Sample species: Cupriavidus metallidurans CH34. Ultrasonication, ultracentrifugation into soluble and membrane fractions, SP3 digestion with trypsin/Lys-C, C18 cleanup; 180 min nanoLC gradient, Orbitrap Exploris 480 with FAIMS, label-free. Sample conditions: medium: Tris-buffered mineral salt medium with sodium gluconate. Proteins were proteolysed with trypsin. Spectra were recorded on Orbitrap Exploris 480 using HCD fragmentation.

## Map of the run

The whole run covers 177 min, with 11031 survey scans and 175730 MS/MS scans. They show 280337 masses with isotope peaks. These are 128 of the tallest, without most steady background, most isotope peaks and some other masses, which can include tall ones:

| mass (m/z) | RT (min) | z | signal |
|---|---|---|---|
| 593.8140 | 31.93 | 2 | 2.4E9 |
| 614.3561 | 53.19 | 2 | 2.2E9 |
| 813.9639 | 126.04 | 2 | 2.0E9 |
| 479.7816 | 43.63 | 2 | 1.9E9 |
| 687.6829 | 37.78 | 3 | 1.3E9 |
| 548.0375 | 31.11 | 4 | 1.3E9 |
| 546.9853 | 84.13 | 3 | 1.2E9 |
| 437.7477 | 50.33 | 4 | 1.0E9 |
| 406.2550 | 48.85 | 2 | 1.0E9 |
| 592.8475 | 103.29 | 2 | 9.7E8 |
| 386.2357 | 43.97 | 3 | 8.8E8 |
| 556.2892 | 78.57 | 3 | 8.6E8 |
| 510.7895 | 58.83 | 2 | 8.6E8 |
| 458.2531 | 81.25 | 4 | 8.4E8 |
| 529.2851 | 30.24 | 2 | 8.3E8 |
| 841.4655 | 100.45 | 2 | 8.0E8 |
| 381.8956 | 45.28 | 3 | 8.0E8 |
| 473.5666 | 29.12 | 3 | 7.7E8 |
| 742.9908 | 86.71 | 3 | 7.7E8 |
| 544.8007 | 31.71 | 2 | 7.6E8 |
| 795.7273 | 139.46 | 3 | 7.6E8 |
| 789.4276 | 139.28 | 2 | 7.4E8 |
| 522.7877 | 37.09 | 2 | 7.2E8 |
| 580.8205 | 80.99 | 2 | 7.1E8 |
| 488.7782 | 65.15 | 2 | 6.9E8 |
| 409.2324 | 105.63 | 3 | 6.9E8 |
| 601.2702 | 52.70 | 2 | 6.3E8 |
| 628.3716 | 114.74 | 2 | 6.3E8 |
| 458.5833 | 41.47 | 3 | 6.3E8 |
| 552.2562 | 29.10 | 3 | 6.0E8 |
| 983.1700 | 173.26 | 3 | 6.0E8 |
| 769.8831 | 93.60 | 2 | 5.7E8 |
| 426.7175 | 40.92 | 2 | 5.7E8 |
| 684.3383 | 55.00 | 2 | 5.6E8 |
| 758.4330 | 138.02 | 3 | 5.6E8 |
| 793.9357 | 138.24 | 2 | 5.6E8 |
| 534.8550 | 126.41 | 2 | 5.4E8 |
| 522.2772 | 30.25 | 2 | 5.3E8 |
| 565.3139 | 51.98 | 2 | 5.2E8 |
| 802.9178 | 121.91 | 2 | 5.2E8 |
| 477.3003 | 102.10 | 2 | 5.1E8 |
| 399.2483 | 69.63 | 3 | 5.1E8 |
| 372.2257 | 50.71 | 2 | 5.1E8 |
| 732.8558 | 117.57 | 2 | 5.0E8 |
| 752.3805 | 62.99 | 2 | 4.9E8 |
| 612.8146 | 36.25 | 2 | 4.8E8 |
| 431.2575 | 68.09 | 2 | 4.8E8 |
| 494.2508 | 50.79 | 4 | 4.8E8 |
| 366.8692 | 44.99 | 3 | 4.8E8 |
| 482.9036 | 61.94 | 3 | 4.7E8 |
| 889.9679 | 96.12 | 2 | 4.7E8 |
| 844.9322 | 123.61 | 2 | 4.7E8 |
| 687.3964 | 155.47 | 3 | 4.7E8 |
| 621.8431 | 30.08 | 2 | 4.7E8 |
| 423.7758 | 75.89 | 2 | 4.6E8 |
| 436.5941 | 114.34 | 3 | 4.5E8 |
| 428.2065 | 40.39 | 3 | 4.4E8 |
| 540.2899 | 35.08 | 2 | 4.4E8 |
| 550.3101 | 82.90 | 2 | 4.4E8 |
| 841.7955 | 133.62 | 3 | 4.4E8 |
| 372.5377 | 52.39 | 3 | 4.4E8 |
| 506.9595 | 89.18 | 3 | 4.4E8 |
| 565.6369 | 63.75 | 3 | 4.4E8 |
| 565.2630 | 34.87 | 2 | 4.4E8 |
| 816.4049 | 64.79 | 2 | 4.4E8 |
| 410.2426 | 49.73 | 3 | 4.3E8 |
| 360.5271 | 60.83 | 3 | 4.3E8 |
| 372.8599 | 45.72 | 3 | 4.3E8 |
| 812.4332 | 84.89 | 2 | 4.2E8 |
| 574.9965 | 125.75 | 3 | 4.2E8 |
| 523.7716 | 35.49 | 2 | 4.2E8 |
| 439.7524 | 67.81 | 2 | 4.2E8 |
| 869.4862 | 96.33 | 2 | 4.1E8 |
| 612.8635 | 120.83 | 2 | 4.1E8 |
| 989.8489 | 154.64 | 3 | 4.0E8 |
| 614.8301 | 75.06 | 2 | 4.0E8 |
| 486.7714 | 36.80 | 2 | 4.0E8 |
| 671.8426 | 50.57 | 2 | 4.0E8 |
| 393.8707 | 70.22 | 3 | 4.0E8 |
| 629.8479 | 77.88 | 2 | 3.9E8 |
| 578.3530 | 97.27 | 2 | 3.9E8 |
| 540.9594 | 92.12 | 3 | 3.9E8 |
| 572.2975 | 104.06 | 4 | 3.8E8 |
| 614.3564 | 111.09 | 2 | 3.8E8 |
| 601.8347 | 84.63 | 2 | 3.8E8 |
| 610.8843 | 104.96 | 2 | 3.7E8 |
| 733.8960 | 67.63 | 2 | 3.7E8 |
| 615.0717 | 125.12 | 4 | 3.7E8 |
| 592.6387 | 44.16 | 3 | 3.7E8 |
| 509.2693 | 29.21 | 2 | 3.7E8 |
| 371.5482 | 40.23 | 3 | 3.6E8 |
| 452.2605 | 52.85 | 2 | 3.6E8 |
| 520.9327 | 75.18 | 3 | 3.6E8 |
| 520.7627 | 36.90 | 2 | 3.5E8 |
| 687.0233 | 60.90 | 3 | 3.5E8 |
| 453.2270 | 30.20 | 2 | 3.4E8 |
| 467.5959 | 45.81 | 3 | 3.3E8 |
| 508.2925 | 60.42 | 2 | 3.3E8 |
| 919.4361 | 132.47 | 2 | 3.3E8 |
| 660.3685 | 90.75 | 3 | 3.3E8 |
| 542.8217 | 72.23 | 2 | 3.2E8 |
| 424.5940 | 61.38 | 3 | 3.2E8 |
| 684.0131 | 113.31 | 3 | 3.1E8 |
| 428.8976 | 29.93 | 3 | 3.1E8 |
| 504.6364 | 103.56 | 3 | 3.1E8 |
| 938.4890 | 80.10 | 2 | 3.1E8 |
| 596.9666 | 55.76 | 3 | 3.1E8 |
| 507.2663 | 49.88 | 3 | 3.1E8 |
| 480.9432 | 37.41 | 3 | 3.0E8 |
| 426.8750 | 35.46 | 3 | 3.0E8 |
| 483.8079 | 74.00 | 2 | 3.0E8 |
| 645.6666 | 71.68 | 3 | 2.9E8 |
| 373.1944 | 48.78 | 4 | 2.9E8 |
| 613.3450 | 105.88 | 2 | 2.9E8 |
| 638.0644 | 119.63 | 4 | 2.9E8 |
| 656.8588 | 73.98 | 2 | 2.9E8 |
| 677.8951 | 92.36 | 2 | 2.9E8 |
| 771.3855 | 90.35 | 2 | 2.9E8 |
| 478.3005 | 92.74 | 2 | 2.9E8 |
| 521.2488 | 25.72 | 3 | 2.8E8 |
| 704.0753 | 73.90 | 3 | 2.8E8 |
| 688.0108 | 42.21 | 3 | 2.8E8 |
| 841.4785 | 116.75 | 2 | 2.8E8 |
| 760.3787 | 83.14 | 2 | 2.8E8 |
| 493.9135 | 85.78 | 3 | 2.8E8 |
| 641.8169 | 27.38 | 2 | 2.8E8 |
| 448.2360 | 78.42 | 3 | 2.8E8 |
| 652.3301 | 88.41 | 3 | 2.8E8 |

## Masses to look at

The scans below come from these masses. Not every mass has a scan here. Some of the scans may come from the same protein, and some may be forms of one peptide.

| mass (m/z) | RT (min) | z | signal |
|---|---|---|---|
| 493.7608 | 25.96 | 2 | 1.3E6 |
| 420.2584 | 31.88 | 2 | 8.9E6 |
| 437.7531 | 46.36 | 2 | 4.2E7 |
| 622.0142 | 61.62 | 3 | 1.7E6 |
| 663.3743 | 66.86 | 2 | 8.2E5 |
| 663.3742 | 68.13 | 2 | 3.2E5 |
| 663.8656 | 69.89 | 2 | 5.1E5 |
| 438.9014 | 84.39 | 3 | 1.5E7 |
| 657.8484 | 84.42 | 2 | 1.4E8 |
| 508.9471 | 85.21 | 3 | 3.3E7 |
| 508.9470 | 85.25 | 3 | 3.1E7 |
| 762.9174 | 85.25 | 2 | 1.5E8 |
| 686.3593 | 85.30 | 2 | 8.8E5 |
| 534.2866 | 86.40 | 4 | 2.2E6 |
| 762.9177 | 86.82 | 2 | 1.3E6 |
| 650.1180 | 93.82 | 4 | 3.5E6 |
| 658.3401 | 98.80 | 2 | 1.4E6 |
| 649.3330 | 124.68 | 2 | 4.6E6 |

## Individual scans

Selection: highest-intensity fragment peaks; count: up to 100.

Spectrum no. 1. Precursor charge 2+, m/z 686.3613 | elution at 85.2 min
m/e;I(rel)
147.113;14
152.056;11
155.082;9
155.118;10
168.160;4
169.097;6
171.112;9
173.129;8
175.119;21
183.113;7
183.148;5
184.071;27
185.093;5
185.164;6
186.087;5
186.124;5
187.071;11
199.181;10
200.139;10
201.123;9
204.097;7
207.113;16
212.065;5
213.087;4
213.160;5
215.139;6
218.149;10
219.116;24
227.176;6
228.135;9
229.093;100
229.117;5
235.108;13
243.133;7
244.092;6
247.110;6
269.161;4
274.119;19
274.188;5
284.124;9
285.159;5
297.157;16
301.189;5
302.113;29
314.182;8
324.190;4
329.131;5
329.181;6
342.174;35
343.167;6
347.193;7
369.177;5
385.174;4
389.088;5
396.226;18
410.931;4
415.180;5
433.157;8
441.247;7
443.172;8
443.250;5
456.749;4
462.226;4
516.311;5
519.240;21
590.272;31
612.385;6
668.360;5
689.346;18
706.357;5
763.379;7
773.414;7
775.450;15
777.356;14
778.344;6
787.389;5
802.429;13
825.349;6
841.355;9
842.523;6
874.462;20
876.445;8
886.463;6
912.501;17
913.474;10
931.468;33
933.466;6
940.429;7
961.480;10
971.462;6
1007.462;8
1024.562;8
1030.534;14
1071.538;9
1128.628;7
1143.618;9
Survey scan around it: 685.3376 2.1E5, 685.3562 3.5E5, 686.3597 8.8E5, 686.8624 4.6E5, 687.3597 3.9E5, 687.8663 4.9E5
Interpretation: [Carbamidomethyl]-GNLVELVAGDEAK
Certainty: 0.70
Marked peaks:
b2	229.093
b3	342.174
y9	931.468
y6	590.272
y5	519.240
y7	689.346
y1	147.113
y10	1030.534
y8	802.429
y2	218.149
y9-H2O	913.474
y2-H2O	200.139
y11	1143.618
y2-NH3	201.123
internal-VAG	228.135
a3	314.182
b4	441.247
y3	347.193
y3-H2O	329.181
internal-AGD	244.092
b2-NH3	212.065
y4	462.226

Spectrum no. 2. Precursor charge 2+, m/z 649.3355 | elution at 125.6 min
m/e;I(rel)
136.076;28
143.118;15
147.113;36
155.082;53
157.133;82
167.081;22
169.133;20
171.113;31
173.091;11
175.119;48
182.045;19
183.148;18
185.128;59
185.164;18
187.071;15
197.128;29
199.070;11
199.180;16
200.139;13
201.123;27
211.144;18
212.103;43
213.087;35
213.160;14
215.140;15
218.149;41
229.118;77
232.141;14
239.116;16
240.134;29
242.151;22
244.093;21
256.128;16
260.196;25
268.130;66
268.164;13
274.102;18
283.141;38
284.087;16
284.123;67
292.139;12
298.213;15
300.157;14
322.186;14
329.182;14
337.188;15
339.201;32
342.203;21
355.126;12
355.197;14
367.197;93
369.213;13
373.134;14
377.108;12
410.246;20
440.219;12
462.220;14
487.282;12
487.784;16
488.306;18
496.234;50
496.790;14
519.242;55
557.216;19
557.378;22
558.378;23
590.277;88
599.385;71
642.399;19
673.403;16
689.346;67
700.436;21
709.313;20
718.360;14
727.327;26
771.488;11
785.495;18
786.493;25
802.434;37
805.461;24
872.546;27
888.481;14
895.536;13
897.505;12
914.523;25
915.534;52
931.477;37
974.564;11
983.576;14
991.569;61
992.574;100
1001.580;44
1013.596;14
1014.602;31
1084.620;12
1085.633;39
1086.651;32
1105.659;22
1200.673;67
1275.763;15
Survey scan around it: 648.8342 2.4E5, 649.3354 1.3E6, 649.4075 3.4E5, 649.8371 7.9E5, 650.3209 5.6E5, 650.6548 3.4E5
Interpretation: GN[Ammonia-loss]LVELVAGDEAK
Certainty: 0.70
Marked peaks:
b4	367.197
y6	590.277
y7	689.346
b3	268.130
y5	519.242
b5	496.234
y2	218.149
y8	802.434
y9	931.477
y1	147.113
a4	339.201
a3	240.134
y2-NH3	201.123
internal-AGD	244.093
internal-LVE	342.203
y4	462.220
y3-H2O	329.182
internal-AGDE	373.134
y2-H2O	200.139

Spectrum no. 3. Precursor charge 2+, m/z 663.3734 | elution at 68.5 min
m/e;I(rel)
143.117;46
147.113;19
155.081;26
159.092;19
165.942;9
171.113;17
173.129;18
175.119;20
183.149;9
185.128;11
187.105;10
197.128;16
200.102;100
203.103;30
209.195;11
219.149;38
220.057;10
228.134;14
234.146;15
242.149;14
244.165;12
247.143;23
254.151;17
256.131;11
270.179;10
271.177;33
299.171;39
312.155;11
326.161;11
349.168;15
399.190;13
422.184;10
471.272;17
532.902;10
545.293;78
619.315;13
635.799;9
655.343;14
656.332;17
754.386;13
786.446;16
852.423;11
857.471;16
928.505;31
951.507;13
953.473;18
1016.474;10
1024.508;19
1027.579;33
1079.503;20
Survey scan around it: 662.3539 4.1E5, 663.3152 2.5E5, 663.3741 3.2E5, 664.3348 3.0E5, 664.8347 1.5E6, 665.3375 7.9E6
Interpretation: GAAVVAALQPVDSK
Certainty: 0.99
Marked peaks:
b3	200.102
y5	545.293
b4	299.171
y10	1027.579
a4	271.177
y9	928.505
y1	147.113
y6-NH3	656.332
y7	786.446
y8	857.471
y3	349.168
y2	234.146
internal-AAV	242.149
y6-H2O	655.343
internal-PVDS	399.190
internal-PVD	312.155
internal-AVV	270.179

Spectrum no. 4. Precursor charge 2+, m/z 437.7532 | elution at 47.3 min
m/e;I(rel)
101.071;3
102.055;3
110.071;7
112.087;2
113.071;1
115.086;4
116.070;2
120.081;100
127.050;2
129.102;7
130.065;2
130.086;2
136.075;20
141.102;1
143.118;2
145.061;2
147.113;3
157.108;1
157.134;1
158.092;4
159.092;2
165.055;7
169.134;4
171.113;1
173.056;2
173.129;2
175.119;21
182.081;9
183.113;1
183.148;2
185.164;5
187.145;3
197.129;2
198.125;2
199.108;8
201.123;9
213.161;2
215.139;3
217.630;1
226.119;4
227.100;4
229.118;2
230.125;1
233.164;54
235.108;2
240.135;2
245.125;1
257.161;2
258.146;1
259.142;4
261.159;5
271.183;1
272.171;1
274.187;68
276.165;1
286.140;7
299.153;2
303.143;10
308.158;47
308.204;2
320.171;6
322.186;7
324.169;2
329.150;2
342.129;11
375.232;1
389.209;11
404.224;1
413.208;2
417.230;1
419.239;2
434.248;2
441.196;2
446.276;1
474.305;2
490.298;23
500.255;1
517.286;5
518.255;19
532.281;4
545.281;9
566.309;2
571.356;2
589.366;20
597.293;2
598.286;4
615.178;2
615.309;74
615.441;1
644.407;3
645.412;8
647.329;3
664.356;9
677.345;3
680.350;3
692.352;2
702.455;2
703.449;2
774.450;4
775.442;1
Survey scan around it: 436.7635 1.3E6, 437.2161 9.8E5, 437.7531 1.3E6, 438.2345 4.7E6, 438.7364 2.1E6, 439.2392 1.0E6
Interpretation: GDIVTLTR
Certainty: 0.90
Marked peaks:
y4	490.298
y1	175.119
y5	589.366
b3	286.140
y2-NH3	259.142
y1-NH3	158.092
imm. R-NH3	112.087
y6	702.455
b2	173.056
a2	145.061
y5-H2O	571.356
y2	276.165
a3	258.146
y1-H2O	157.108

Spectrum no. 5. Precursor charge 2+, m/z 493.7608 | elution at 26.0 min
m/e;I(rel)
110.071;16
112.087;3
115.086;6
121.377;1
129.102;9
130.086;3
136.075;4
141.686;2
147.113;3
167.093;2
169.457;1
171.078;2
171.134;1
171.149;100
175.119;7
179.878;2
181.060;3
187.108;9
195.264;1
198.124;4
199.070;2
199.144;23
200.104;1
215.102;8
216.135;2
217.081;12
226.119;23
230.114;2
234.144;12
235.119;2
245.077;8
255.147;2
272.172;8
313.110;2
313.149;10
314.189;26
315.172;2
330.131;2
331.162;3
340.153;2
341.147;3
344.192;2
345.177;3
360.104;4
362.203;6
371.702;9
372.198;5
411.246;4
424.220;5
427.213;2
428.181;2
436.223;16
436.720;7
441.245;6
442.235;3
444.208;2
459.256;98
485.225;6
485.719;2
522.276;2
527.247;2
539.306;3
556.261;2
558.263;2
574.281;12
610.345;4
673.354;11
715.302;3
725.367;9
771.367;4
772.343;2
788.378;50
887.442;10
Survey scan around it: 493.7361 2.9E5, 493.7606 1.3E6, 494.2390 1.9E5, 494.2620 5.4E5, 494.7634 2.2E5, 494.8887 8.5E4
Interpretation: VVDVDPQSK
Certainty: 0.99
Marked peaks:
a2	171.149
y4	459.256
y7	788.378
b2	199.144
internal-PQ	226.119
y2	234.144
y5	574.281
y6	673.354
y8	887.442
internal-PQS	313.149
y1-H2O	129.102
internal-VD-CO	187.108
internal-VD	215.102
y4-H2O	441.245
y3	362.203
internal-PQ-CO	198.124
y1	147.113
y3-NH3	345.177
y1-NH3	130.086
internal-DPQ	341.147
internal-DVD	330.131
y3-H2O	344.192
y2-H2O	216.135

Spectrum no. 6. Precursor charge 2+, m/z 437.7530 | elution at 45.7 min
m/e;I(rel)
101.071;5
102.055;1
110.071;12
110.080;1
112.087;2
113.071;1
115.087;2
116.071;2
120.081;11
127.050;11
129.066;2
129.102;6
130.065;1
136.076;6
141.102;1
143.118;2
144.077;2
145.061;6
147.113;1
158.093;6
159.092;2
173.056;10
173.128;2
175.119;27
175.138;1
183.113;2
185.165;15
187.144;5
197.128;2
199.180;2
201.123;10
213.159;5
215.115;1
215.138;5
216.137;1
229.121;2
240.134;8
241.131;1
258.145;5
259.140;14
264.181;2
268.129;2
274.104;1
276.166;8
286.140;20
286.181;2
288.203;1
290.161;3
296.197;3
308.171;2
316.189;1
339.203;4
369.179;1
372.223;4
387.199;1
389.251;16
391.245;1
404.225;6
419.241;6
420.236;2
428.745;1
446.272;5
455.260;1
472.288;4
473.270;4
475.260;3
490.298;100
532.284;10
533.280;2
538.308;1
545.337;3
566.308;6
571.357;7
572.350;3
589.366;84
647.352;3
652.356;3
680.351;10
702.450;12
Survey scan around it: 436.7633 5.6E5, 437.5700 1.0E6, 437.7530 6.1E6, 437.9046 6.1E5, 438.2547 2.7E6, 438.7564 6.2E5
The same precursor as scan 4, but 2 min earlier. Shared peaks include that scan's b2, b3, y1, y2, y4, y5 and y6.
Interpretation: GDIVTLTR
Certainty: 0.99
Marked peaks:
y4	490.298
y5	589.366
y1	175.119
b3	286.140
y3	389.251
internal-IV-CO	185.165
y2-NH3	259.140
y6	702.450
b2	173.056
internal-VT	201.123
y2	276.166
y5-H2O	571.357
y1-NH3	158.093
a2	145.061
internal-TL	215.138
internal-IV	213.159
internal-TL-CO	187.144
a3	258.145
y3-NH3	372.223
y4-H2O	472.288
y4-NH3	473.270
imm. R-NH3	112.087
internal-VT-CO	173.128
internal-VT-H2O	183.113
internal-TL-H2O	197.128
y5-H2O(2+)	286.181
b3-H2O	268.129
parent-H2O(2+)	428.745
internal-TLT	316.189
Further peaks fit a co-eluting peptide: RVYFNVGAGTAR [z=3] - y4 404.225, b3 419.241, y5 475.260, y6 532.284, b4 566.308, b5 680.351

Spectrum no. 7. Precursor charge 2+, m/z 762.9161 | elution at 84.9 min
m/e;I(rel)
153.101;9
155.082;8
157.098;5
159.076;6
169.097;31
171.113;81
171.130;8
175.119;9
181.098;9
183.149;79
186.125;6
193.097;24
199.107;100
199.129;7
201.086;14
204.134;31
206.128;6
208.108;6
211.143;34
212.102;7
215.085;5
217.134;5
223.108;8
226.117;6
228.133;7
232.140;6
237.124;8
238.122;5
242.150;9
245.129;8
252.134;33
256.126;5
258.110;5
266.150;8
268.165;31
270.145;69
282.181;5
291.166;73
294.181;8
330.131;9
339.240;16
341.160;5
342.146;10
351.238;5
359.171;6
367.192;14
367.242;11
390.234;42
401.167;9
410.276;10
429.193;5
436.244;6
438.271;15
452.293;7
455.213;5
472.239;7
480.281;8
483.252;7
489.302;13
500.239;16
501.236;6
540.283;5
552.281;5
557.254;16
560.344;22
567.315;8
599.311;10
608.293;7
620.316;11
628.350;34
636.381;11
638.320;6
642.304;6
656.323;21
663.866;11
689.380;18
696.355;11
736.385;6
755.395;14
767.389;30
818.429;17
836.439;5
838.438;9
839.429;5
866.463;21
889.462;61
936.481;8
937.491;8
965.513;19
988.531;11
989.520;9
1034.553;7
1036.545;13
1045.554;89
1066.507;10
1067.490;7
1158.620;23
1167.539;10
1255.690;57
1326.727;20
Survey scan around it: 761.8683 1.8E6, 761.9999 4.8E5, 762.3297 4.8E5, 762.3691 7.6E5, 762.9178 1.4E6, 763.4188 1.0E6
Interpretation: TPAPIGVAEEAVVSGK
Certainty: 0.99
Marked peaks:
b2	199.107
y11	1045.554
a2	171.113
internal-PI-CO	183.149
y3	291.166
b3	270.145
y9	889.462
y13	1255.690
y4	390.234
y13(2+)	628.350
internal-PI	211.143
b3-H2O	252.134
internal-PIG	268.165
internal-PA	169.097
y2	204.134
y12	1158.620
y6	560.344
y14	1326.727
y7	689.380
y8	818.429
internal-PIGVA	438.271
internal-AE	201.086
b4	367.192
b11	1036.545
y5	489.302
y14(2+)	663.866
y10	988.531
a3	242.150
b2-H2O	181.098
internal-AEE	330.131
internal-AEEA	401.167
internal-PIGVAE	567.315
internal-PAP	266.150
b5	480.281
internal-GVA	228.133
y2-H2O	186.125
internal-API	282.181
internal-GV	157.098
b9	836.439

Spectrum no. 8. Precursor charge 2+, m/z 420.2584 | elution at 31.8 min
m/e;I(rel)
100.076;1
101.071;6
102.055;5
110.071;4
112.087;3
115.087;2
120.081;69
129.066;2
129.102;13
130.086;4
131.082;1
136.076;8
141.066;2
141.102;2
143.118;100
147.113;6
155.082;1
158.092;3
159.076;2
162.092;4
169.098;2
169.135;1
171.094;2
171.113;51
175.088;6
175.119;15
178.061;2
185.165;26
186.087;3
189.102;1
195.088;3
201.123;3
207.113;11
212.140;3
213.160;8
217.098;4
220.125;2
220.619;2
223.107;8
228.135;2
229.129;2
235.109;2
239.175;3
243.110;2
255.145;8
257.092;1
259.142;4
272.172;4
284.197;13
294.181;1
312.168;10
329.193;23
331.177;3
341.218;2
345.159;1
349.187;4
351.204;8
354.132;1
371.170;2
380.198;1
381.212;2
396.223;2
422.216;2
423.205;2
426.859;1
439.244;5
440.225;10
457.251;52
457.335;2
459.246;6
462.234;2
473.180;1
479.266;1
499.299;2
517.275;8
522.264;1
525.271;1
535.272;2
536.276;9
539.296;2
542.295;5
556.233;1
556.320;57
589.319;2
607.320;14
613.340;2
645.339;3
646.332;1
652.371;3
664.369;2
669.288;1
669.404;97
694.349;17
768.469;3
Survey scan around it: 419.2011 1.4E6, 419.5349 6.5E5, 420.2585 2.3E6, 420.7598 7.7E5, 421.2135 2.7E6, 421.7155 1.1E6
Interpretation: AVLVQGPR
Certainty: 0.99
Marked peaks:
a2	143.118
y6	669.404
y5	556.320
y4	457.251
b2	171.113
internal-VL-CO	185.165
y3	329.193
y1	175.119
b3	284.197
y3-NH3	312.168
y4-NH3	440.225
y2-NH3	255.145
internal-VL	213.160
imm. Q	101.071
y4-H2O	439.244
y2	272.172
y6-NH3	652.371
internal-QG	186.087
y1-NH3	158.092
imm. R-NH3	112.087
y7	768.469
internal-VQ	228.135
y5-NH3	539.296
internal-LVQ	341.218
y4-NH3(2+)	220.619
y4(2+)	229.129
internal-GP	155.082

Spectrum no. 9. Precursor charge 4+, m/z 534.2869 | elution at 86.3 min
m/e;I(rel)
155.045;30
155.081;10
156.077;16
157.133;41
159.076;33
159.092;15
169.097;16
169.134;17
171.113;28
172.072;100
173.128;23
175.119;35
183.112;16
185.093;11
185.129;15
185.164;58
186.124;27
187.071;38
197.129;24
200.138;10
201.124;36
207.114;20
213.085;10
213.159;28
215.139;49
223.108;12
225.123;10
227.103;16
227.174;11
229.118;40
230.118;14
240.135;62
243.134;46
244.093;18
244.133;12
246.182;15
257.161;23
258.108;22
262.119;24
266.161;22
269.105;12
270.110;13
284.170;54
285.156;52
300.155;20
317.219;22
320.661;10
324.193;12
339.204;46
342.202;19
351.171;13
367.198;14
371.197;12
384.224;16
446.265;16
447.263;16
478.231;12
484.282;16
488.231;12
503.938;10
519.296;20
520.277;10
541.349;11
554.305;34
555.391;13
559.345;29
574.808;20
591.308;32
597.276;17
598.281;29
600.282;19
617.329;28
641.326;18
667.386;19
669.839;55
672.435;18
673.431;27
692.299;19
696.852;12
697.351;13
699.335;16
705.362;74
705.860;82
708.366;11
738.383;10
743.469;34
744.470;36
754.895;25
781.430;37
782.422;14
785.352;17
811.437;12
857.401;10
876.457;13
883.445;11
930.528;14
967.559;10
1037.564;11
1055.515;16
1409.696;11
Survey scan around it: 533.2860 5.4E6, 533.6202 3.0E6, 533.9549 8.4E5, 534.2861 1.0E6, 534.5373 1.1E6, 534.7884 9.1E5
Interpretation: GNLVELVAGDEAK[Carbamidomethyl]NIGNVHK
Certainty: 0.75
Marked peaks:
b2	172.072
y13(2+)+i	705.860
y13(2+)	705.362
y12(2+)	669.839
y2	284.170
b3	285.156
y7	781.430
y5	554.305
b2-NH3	155.045
y17(3+)	617.329
y14(2+)	754.895
a3	257.161
y2-H2O	266.161
y10-H2O(2+)	574.808
y9(2+)	519.296
internal-LVE	342.202
y6	667.386
y11(2+)	641.326
internal-AGD	244.093
b4	384.224
b4-NH3	367.198
y13-NH3(2+)+i	697.351
b17(2+)	876.457
y13-NH3(2+)	696.852
internal-LVE-H2O	324.193
y15(2+)	811.437
y13	1409.696

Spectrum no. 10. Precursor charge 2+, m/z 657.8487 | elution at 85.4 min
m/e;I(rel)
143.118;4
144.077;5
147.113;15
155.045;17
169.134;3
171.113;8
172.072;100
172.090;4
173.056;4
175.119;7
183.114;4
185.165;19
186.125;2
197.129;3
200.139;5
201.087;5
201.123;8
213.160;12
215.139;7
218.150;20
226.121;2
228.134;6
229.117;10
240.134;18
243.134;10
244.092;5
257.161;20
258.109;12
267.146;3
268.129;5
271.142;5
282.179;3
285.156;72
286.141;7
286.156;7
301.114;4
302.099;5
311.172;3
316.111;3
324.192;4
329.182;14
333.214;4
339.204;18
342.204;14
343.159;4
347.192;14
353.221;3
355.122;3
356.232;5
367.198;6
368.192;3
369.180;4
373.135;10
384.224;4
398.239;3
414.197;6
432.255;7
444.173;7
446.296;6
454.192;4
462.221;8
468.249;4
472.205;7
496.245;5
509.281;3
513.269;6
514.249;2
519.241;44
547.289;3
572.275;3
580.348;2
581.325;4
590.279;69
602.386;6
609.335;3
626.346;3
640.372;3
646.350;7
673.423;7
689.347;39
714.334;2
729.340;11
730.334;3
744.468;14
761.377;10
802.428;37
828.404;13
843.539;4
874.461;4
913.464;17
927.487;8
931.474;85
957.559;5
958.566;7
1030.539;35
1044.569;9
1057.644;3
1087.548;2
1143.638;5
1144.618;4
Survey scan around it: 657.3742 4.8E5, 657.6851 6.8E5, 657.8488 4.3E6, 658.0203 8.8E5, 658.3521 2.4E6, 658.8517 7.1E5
Interpretation: GNLVELVAGDEAK
Certainty: 0.99
Marked peaks:
b2	172.072
y9	931.474
b3	285.156
y6	590.279
y5	519.241
y7	689.347
y8	802.428
y10	1030.539
a3	257.161
y2	218.150
internal-LV-CO	185.165
b2-NH3	155.045
y9-H2O	913.464
y1	147.113
internal-LVE	342.204
y3-H2O	329.182
y3	347.192
internal-LV	213.160
internal-VE	229.117
internal-EL	243.134
internal-AGDE	373.135
y2-NH3	201.123
y4	462.221
internal-VA	171.113
internal-EL-CO	215.139
b5	513.269
internal-NL	228.134
b4-NH3	367.198
y2-H2O	200.139
internal-GDE	302.099
internal-AGD	244.092
internal-EA	201.087
y11	1143.638
a4	356.232
b5-NH3	496.245
b3-NH3	268.129
a2	144.077
internal-LVE-H2O	324.192
internal-GD	173.056
b4	384.224
internal-VA-CO	143.118
internal-VAGD	343.159
b6	626.346
b3-H2O	267.146
y6-H2O	572.275
Further peaks fit a co-eluting peptide: GAEVNVAAGVLSVK [z=2] - b3 258.109, y3 333.214, y4 446.296, y6 602.386, y7 673.423

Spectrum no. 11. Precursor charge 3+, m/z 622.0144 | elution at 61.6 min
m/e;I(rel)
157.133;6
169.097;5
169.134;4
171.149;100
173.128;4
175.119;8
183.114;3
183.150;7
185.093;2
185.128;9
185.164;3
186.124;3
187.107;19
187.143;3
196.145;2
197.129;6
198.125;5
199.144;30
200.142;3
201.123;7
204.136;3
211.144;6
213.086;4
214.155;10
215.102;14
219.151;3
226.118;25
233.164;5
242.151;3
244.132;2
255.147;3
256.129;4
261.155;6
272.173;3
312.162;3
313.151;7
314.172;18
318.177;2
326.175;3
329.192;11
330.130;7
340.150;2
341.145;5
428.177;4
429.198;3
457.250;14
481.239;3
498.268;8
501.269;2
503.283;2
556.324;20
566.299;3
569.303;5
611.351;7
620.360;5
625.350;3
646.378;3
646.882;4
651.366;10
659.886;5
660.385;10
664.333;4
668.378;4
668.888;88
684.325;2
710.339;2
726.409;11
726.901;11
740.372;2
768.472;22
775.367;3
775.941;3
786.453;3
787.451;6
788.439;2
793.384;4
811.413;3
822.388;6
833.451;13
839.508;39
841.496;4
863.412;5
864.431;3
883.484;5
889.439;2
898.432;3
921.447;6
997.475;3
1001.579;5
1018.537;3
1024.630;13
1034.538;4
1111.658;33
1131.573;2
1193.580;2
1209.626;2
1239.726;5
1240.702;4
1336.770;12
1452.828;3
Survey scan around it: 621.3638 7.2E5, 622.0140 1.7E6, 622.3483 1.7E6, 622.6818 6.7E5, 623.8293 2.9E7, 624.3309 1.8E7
Compared with scan 5, the neutral mass is about 877.51 Da heavier. Recurring here: that scan's b2. Shifted by that mass: that scan's y1 to 1024.630 (y9 here), y2 to 1111.658 (y10 here), y3 to 1239.726 (y11 here), y4 to 1336.770 (y12 here).
Interpretation: VVDVDPQSK[Carbamidomethyl]AVLVQGPR
Certainty: 0.90
Marked peaks:
a2	171.149
y12(2+)	668.888
y8	839.508
y10	1111.658
b2	199.144
internal-PQ	226.118
y7	768.472
y5	556.324
internal-VD-CO	187.107
b3	314.172
internal-VD	215.102
y4	457.250
y9	1024.630
y15(2+)	833.451
y12	1336.770
y3	329.192
y13(2+)	726.409
y12-NH3(2+)	660.385
internal-PQSK[Carbamidomethyl]	498.268
y1	175.119
internal-DVD	330.130
internal-PQS	313.151
y11-H2O(2+)	611.351
b8-H2O	822.388
internal-DPQ	341.145
y11	1239.726
internal-PQ-CO	198.125
y11(2+)	620.360
y12-H2O(2+)	659.886
internal-PQSK[Carbamidomethyl]A	569.303
internal-DP	213.086
internal-DPQS	428.177
y3-NH3	312.162
y14(2+)	775.941
internal-VDVD	429.198
y2-NH3	255.147
y2	272.173
internal-DP-CO	185.093

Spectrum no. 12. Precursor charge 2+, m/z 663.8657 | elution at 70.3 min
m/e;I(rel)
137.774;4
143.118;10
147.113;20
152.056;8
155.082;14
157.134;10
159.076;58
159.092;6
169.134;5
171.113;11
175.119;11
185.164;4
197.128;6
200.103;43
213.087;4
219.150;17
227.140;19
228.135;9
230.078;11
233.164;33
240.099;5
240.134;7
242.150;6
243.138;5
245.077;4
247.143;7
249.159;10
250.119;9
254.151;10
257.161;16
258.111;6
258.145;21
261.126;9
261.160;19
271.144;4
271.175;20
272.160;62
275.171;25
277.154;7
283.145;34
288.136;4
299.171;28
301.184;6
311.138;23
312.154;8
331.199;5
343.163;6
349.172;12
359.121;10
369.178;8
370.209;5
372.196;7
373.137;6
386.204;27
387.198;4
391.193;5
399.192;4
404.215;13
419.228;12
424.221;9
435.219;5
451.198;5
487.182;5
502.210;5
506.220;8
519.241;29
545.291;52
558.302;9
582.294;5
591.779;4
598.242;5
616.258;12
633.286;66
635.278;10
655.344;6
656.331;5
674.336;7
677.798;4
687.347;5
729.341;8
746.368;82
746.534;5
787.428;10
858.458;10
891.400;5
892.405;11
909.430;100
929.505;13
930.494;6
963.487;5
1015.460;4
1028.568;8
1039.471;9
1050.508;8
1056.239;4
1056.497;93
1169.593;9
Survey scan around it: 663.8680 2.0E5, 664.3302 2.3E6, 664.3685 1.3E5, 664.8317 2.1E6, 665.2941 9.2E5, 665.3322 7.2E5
Compared with scan 3, the neutral mass is about 0.98 Da heavier. Recurring here: scan 3's b3, b4, y1, y3 and y5. Moved by the same mass: scan 3's y7 to 787.428, y8 to 858.458, y9 to 929.505, y10 to 1028.568.
Interpretation: GAAVVAALQ[Deamidated]PVDSK
Certainty: 0.90
Marked peaks:
y5	545.291
b3	200.103
b4	299.171
a4	271.175
y1	147.113
y9	929.505
y3	349.172
y7	787.428
y8	858.458
y10	1028.568
y6	674.336
parent-NH3(2+)	655.344
y6-H2O	656.331

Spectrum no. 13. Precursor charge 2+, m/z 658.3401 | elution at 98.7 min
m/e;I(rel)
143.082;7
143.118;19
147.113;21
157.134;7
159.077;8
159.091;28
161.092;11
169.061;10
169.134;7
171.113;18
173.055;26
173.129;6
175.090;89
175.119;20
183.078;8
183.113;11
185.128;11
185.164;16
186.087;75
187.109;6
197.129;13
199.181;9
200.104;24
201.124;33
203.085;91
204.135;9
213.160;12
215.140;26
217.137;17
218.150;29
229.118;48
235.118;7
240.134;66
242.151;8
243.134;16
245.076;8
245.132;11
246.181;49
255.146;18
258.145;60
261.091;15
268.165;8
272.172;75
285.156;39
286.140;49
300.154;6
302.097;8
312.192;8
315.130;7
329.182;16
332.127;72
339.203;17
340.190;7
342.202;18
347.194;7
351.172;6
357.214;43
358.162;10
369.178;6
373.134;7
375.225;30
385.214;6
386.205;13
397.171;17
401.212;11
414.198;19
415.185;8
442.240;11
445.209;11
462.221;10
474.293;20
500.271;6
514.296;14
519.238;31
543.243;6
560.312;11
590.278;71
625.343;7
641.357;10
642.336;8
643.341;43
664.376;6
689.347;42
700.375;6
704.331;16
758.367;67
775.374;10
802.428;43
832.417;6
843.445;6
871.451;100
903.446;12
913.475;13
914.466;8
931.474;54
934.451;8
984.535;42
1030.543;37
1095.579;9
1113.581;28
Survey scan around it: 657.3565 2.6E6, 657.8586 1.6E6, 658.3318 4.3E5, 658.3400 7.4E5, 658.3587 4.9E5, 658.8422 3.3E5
Compared with scan 10, the neutral mass is about 0.98 Da heavier. The peaks in common include that scan's y3, y4, y5, y6, y7, y8, y9 and y10. Moved by the same mass: that scan's b2 to 173.055, b3 to 286.140.
Interpretation: GN[Deamidated]LVELVAGDEAK
Certainty: 0.98
Marked peaks:
y6	590.278
a3	258.145
y9	931.474
b3	286.140
y8	802.428
y7	689.347
y10	1030.543
y2-NH3	201.124
y5	519.238
y2	218.150
b2	173.055
y1	147.113
internal-LVE	342.202
y3-H2O	329.182
y4	462.221
internal-GDE	302.097
internal-AGDE	373.134
y3	347.194

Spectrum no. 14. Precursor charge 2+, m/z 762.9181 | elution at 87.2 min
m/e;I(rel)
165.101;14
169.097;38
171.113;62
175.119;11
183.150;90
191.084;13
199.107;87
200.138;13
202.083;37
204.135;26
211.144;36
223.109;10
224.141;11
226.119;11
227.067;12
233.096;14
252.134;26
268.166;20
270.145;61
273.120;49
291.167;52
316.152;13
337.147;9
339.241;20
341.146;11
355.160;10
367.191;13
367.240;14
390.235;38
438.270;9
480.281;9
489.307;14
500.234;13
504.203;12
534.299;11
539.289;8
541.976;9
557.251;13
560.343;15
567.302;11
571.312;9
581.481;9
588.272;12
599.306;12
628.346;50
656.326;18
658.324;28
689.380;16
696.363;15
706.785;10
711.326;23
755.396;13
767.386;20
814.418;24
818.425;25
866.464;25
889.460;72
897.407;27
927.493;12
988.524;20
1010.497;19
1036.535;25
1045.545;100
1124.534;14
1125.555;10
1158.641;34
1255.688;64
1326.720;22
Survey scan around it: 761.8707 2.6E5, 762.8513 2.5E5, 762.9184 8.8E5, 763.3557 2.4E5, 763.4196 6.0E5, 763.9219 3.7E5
Same precursor as scan 7, but 2 min later. Recurring here: that scan's y8, y9, y10, y11, y12, y13, y13(2+) and y14.
Interpretation: TPAPIGVAEEAVVSGK
Certainty: 0.99
Marked peaks:
y11	1045.545
internal-PI-CO	183.150
b2	199.107
y9	889.460
y13	1255.688
a2	171.113
b3	270.145
y3	291.167
y13(2+)	628.346
y4	390.235
internal-PA	169.097
internal-PI	211.144
y12	1158.641
b3-H2O	252.134
y2	204.135
y8	818.425
b11	1036.535
y14	1326.720
y10	988.524
internal-PIG	268.166
y7	689.380
y6	560.343
y5	489.307
b4	367.191
internal-PIGVA	438.270
b5	480.281
y12-NH3(2+)	571.312

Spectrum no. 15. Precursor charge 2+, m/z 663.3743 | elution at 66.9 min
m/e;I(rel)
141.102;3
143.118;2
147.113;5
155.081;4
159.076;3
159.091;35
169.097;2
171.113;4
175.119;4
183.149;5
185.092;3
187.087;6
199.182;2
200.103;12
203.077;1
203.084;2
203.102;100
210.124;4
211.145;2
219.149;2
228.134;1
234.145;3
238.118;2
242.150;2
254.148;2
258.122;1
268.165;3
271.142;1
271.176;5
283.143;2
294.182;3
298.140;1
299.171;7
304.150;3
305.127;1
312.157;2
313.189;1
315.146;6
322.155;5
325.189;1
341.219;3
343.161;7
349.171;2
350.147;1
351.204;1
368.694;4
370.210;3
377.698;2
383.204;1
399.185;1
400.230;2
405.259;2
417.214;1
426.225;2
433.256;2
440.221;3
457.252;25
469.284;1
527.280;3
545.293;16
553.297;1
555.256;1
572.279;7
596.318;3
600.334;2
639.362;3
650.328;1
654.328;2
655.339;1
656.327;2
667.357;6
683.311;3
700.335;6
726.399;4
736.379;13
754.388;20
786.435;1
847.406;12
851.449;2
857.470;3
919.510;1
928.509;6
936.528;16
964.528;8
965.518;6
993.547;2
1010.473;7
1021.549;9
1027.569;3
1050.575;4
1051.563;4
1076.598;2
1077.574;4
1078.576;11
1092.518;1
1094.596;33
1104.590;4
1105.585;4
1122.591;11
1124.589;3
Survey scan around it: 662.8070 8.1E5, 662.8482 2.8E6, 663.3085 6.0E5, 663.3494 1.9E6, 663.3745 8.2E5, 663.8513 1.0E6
Same precursor as scan 3, but 2 min earlier. The peaks in common include that scan's y1, y2, y3, y5, y7, y8, y9 and y10.
Interpretation: GAAVVAALQPVDSK
Certainty: 0.90
Marked peaks:
y5	545.293
b3	200.103
b4	299.171
y9	928.509
y1	147.113
a4	271.176
y10	1027.569
y8	857.470
y2	234.145
y5-H2O	527.280
y3	349.171
y6-NH3	656.327
y6-H2O	655.339
y7	786.435
Further peaks fit a co-eluting peptide: RYIYASPIGTPS [z=2] - y2 203.102, y3 304.150, b3 433.256, b4 596.318, b5 667.357, b6 754.388, b8 964.528, b9 1021.549, b10 1122.591

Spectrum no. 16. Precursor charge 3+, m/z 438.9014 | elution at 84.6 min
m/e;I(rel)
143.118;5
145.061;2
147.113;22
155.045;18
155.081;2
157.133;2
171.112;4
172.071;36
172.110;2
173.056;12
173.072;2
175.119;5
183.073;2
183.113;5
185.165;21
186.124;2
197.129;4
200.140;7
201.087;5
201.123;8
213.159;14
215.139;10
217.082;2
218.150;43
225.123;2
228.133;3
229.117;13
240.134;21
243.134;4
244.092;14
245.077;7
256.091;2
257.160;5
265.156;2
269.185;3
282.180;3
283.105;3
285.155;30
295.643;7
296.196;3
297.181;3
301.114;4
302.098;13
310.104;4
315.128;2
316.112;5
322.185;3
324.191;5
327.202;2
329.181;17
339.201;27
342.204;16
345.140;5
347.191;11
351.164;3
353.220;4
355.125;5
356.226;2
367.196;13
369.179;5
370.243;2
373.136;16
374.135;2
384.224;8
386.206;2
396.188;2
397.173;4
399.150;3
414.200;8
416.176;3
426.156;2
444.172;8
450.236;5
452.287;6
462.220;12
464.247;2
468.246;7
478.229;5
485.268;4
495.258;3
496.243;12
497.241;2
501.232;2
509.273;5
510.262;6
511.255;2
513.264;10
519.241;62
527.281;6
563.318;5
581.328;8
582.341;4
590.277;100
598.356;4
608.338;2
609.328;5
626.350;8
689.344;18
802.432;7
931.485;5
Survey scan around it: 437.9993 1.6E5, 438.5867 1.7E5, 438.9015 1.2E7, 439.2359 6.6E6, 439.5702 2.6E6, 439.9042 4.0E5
Same neutral mass as scan 10, at another charge. The peaks in common include scan 10's y1, y2, y3, y4, y5, y6, y7 and y8.
Interpretation: GNLVELVAGDEAK
Certainty: 0.99
Marked peaks:
y6	590.277
y5	519.241
y2	218.150
b2	172.071
b3	285.155
y1	147.113
internal-LV-CO	185.165
y7	689.344
b2-NH3	155.045
y3-H2O	329.181
internal-LVE	342.204
internal-AGDE	373.136
internal-LV	213.159
internal-AGD	244.092
internal-VE	229.117
b4-NH3	367.196
internal-GDE	302.098
b5-NH3	496.243
internal-GD	173.056
y4	462.220
y3	347.191
internal-EL-CO	215.139
b5	513.264
y2-NH3	201.123
b4	384.224
b6	626.350
y2-H2O	200.140
y6(2+)	295.643
y8	802.432
internal-DE	245.077
internal-DEA	316.112
internal-VA-CO	143.118
b6-NH3	609.328
internal-EA	201.087
a3	257.160
internal-LVE-H2O	324.191
a5	485.268
internal-VA	171.112
internal-EL	243.134
a6	598.356
internal-NL	228.133
b5-H2O	495.258
y5-H2O	501.232
internal-EL-H2O	225.123
b6-H2O	608.338
internal-NLV	327.202
internal-GD-CO	145.061
a4	356.226
internal-DE-CO	217.082

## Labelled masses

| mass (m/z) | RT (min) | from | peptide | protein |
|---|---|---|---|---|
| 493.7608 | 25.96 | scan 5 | VVDVDPQSK | Copper-binding protein (Q1LRB8) |
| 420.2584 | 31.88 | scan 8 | AVLVQGPR | Copper-binding protein (Q1LRB8) |
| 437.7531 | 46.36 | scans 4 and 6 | GDIVTLTR | Copper-binding protein (Q1LRB8) |
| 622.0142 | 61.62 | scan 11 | VVDVDPQSK[Carbamidomethyl]AVLVQGPR | Copper-binding protein (Q1LRB8) |
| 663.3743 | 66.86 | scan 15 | GAAVVAALQPVDSK | Copper-binding protein (Q1LRB8) |
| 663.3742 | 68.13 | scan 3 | GAAVVAALQPVDSK | Copper-binding protein (Q1LRB8) |
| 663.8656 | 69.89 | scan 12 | GAAVVAALQ[Deamidated]PVDSK | Copper-binding protein (Q1LRB8) |
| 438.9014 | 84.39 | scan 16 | GNLVELVAGDEAK | Copper-binding protein (Q1LRB8) |
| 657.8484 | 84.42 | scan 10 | GNLVELVAGDEAK | Copper-binding protein (Q1LRB8) |
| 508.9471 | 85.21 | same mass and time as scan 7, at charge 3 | TPAPIGVAEEAVVSGK | Copper-binding protein (Q1LRB8) |
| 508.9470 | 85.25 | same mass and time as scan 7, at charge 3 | TPAPIGVAEEAVVSGK | Copper-binding protein (Q1LRB8) |
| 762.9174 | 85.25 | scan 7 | TPAPIGVAEEAVVSGK | Copper-binding protein (Q1LRB8) |
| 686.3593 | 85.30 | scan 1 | [Carbamidomethyl]-GNLVELVAGDEAK (uncertain) | Copper-binding protein (Q1LRB8), if the peptide is right |
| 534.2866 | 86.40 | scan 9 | GNLVELVAGDEAK[Carbamidomethyl]NIGNVHK (uncertain) | Copper-binding protein (Q1LRB8), if the peptide is right |
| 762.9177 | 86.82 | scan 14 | TPAPIGVAEEAVVSGK | Copper-binding protein (Q1LRB8) |
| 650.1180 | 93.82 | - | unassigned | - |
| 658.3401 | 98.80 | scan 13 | GN[Deamidated]LVELVAGDEAK | Copper-binding protein (Q1LRB8) |
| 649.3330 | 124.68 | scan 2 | GN[Ammonia-loss]LVELVAGDEAK (uncertain) | Copper-binding protein (Q1LRB8), if the peptide is right |

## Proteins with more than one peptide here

- Scans 3, 4, 5, 6, 7, 8, 10, 11, 12, 13, 14, 15 and 16: 7 peptides of Copper-binding protein (Rmet_0422, Q1LRB8). These scans cover residues 37-82 and 90-111 of its 203 residues. Scans 1, 2 and 9 may belong here too.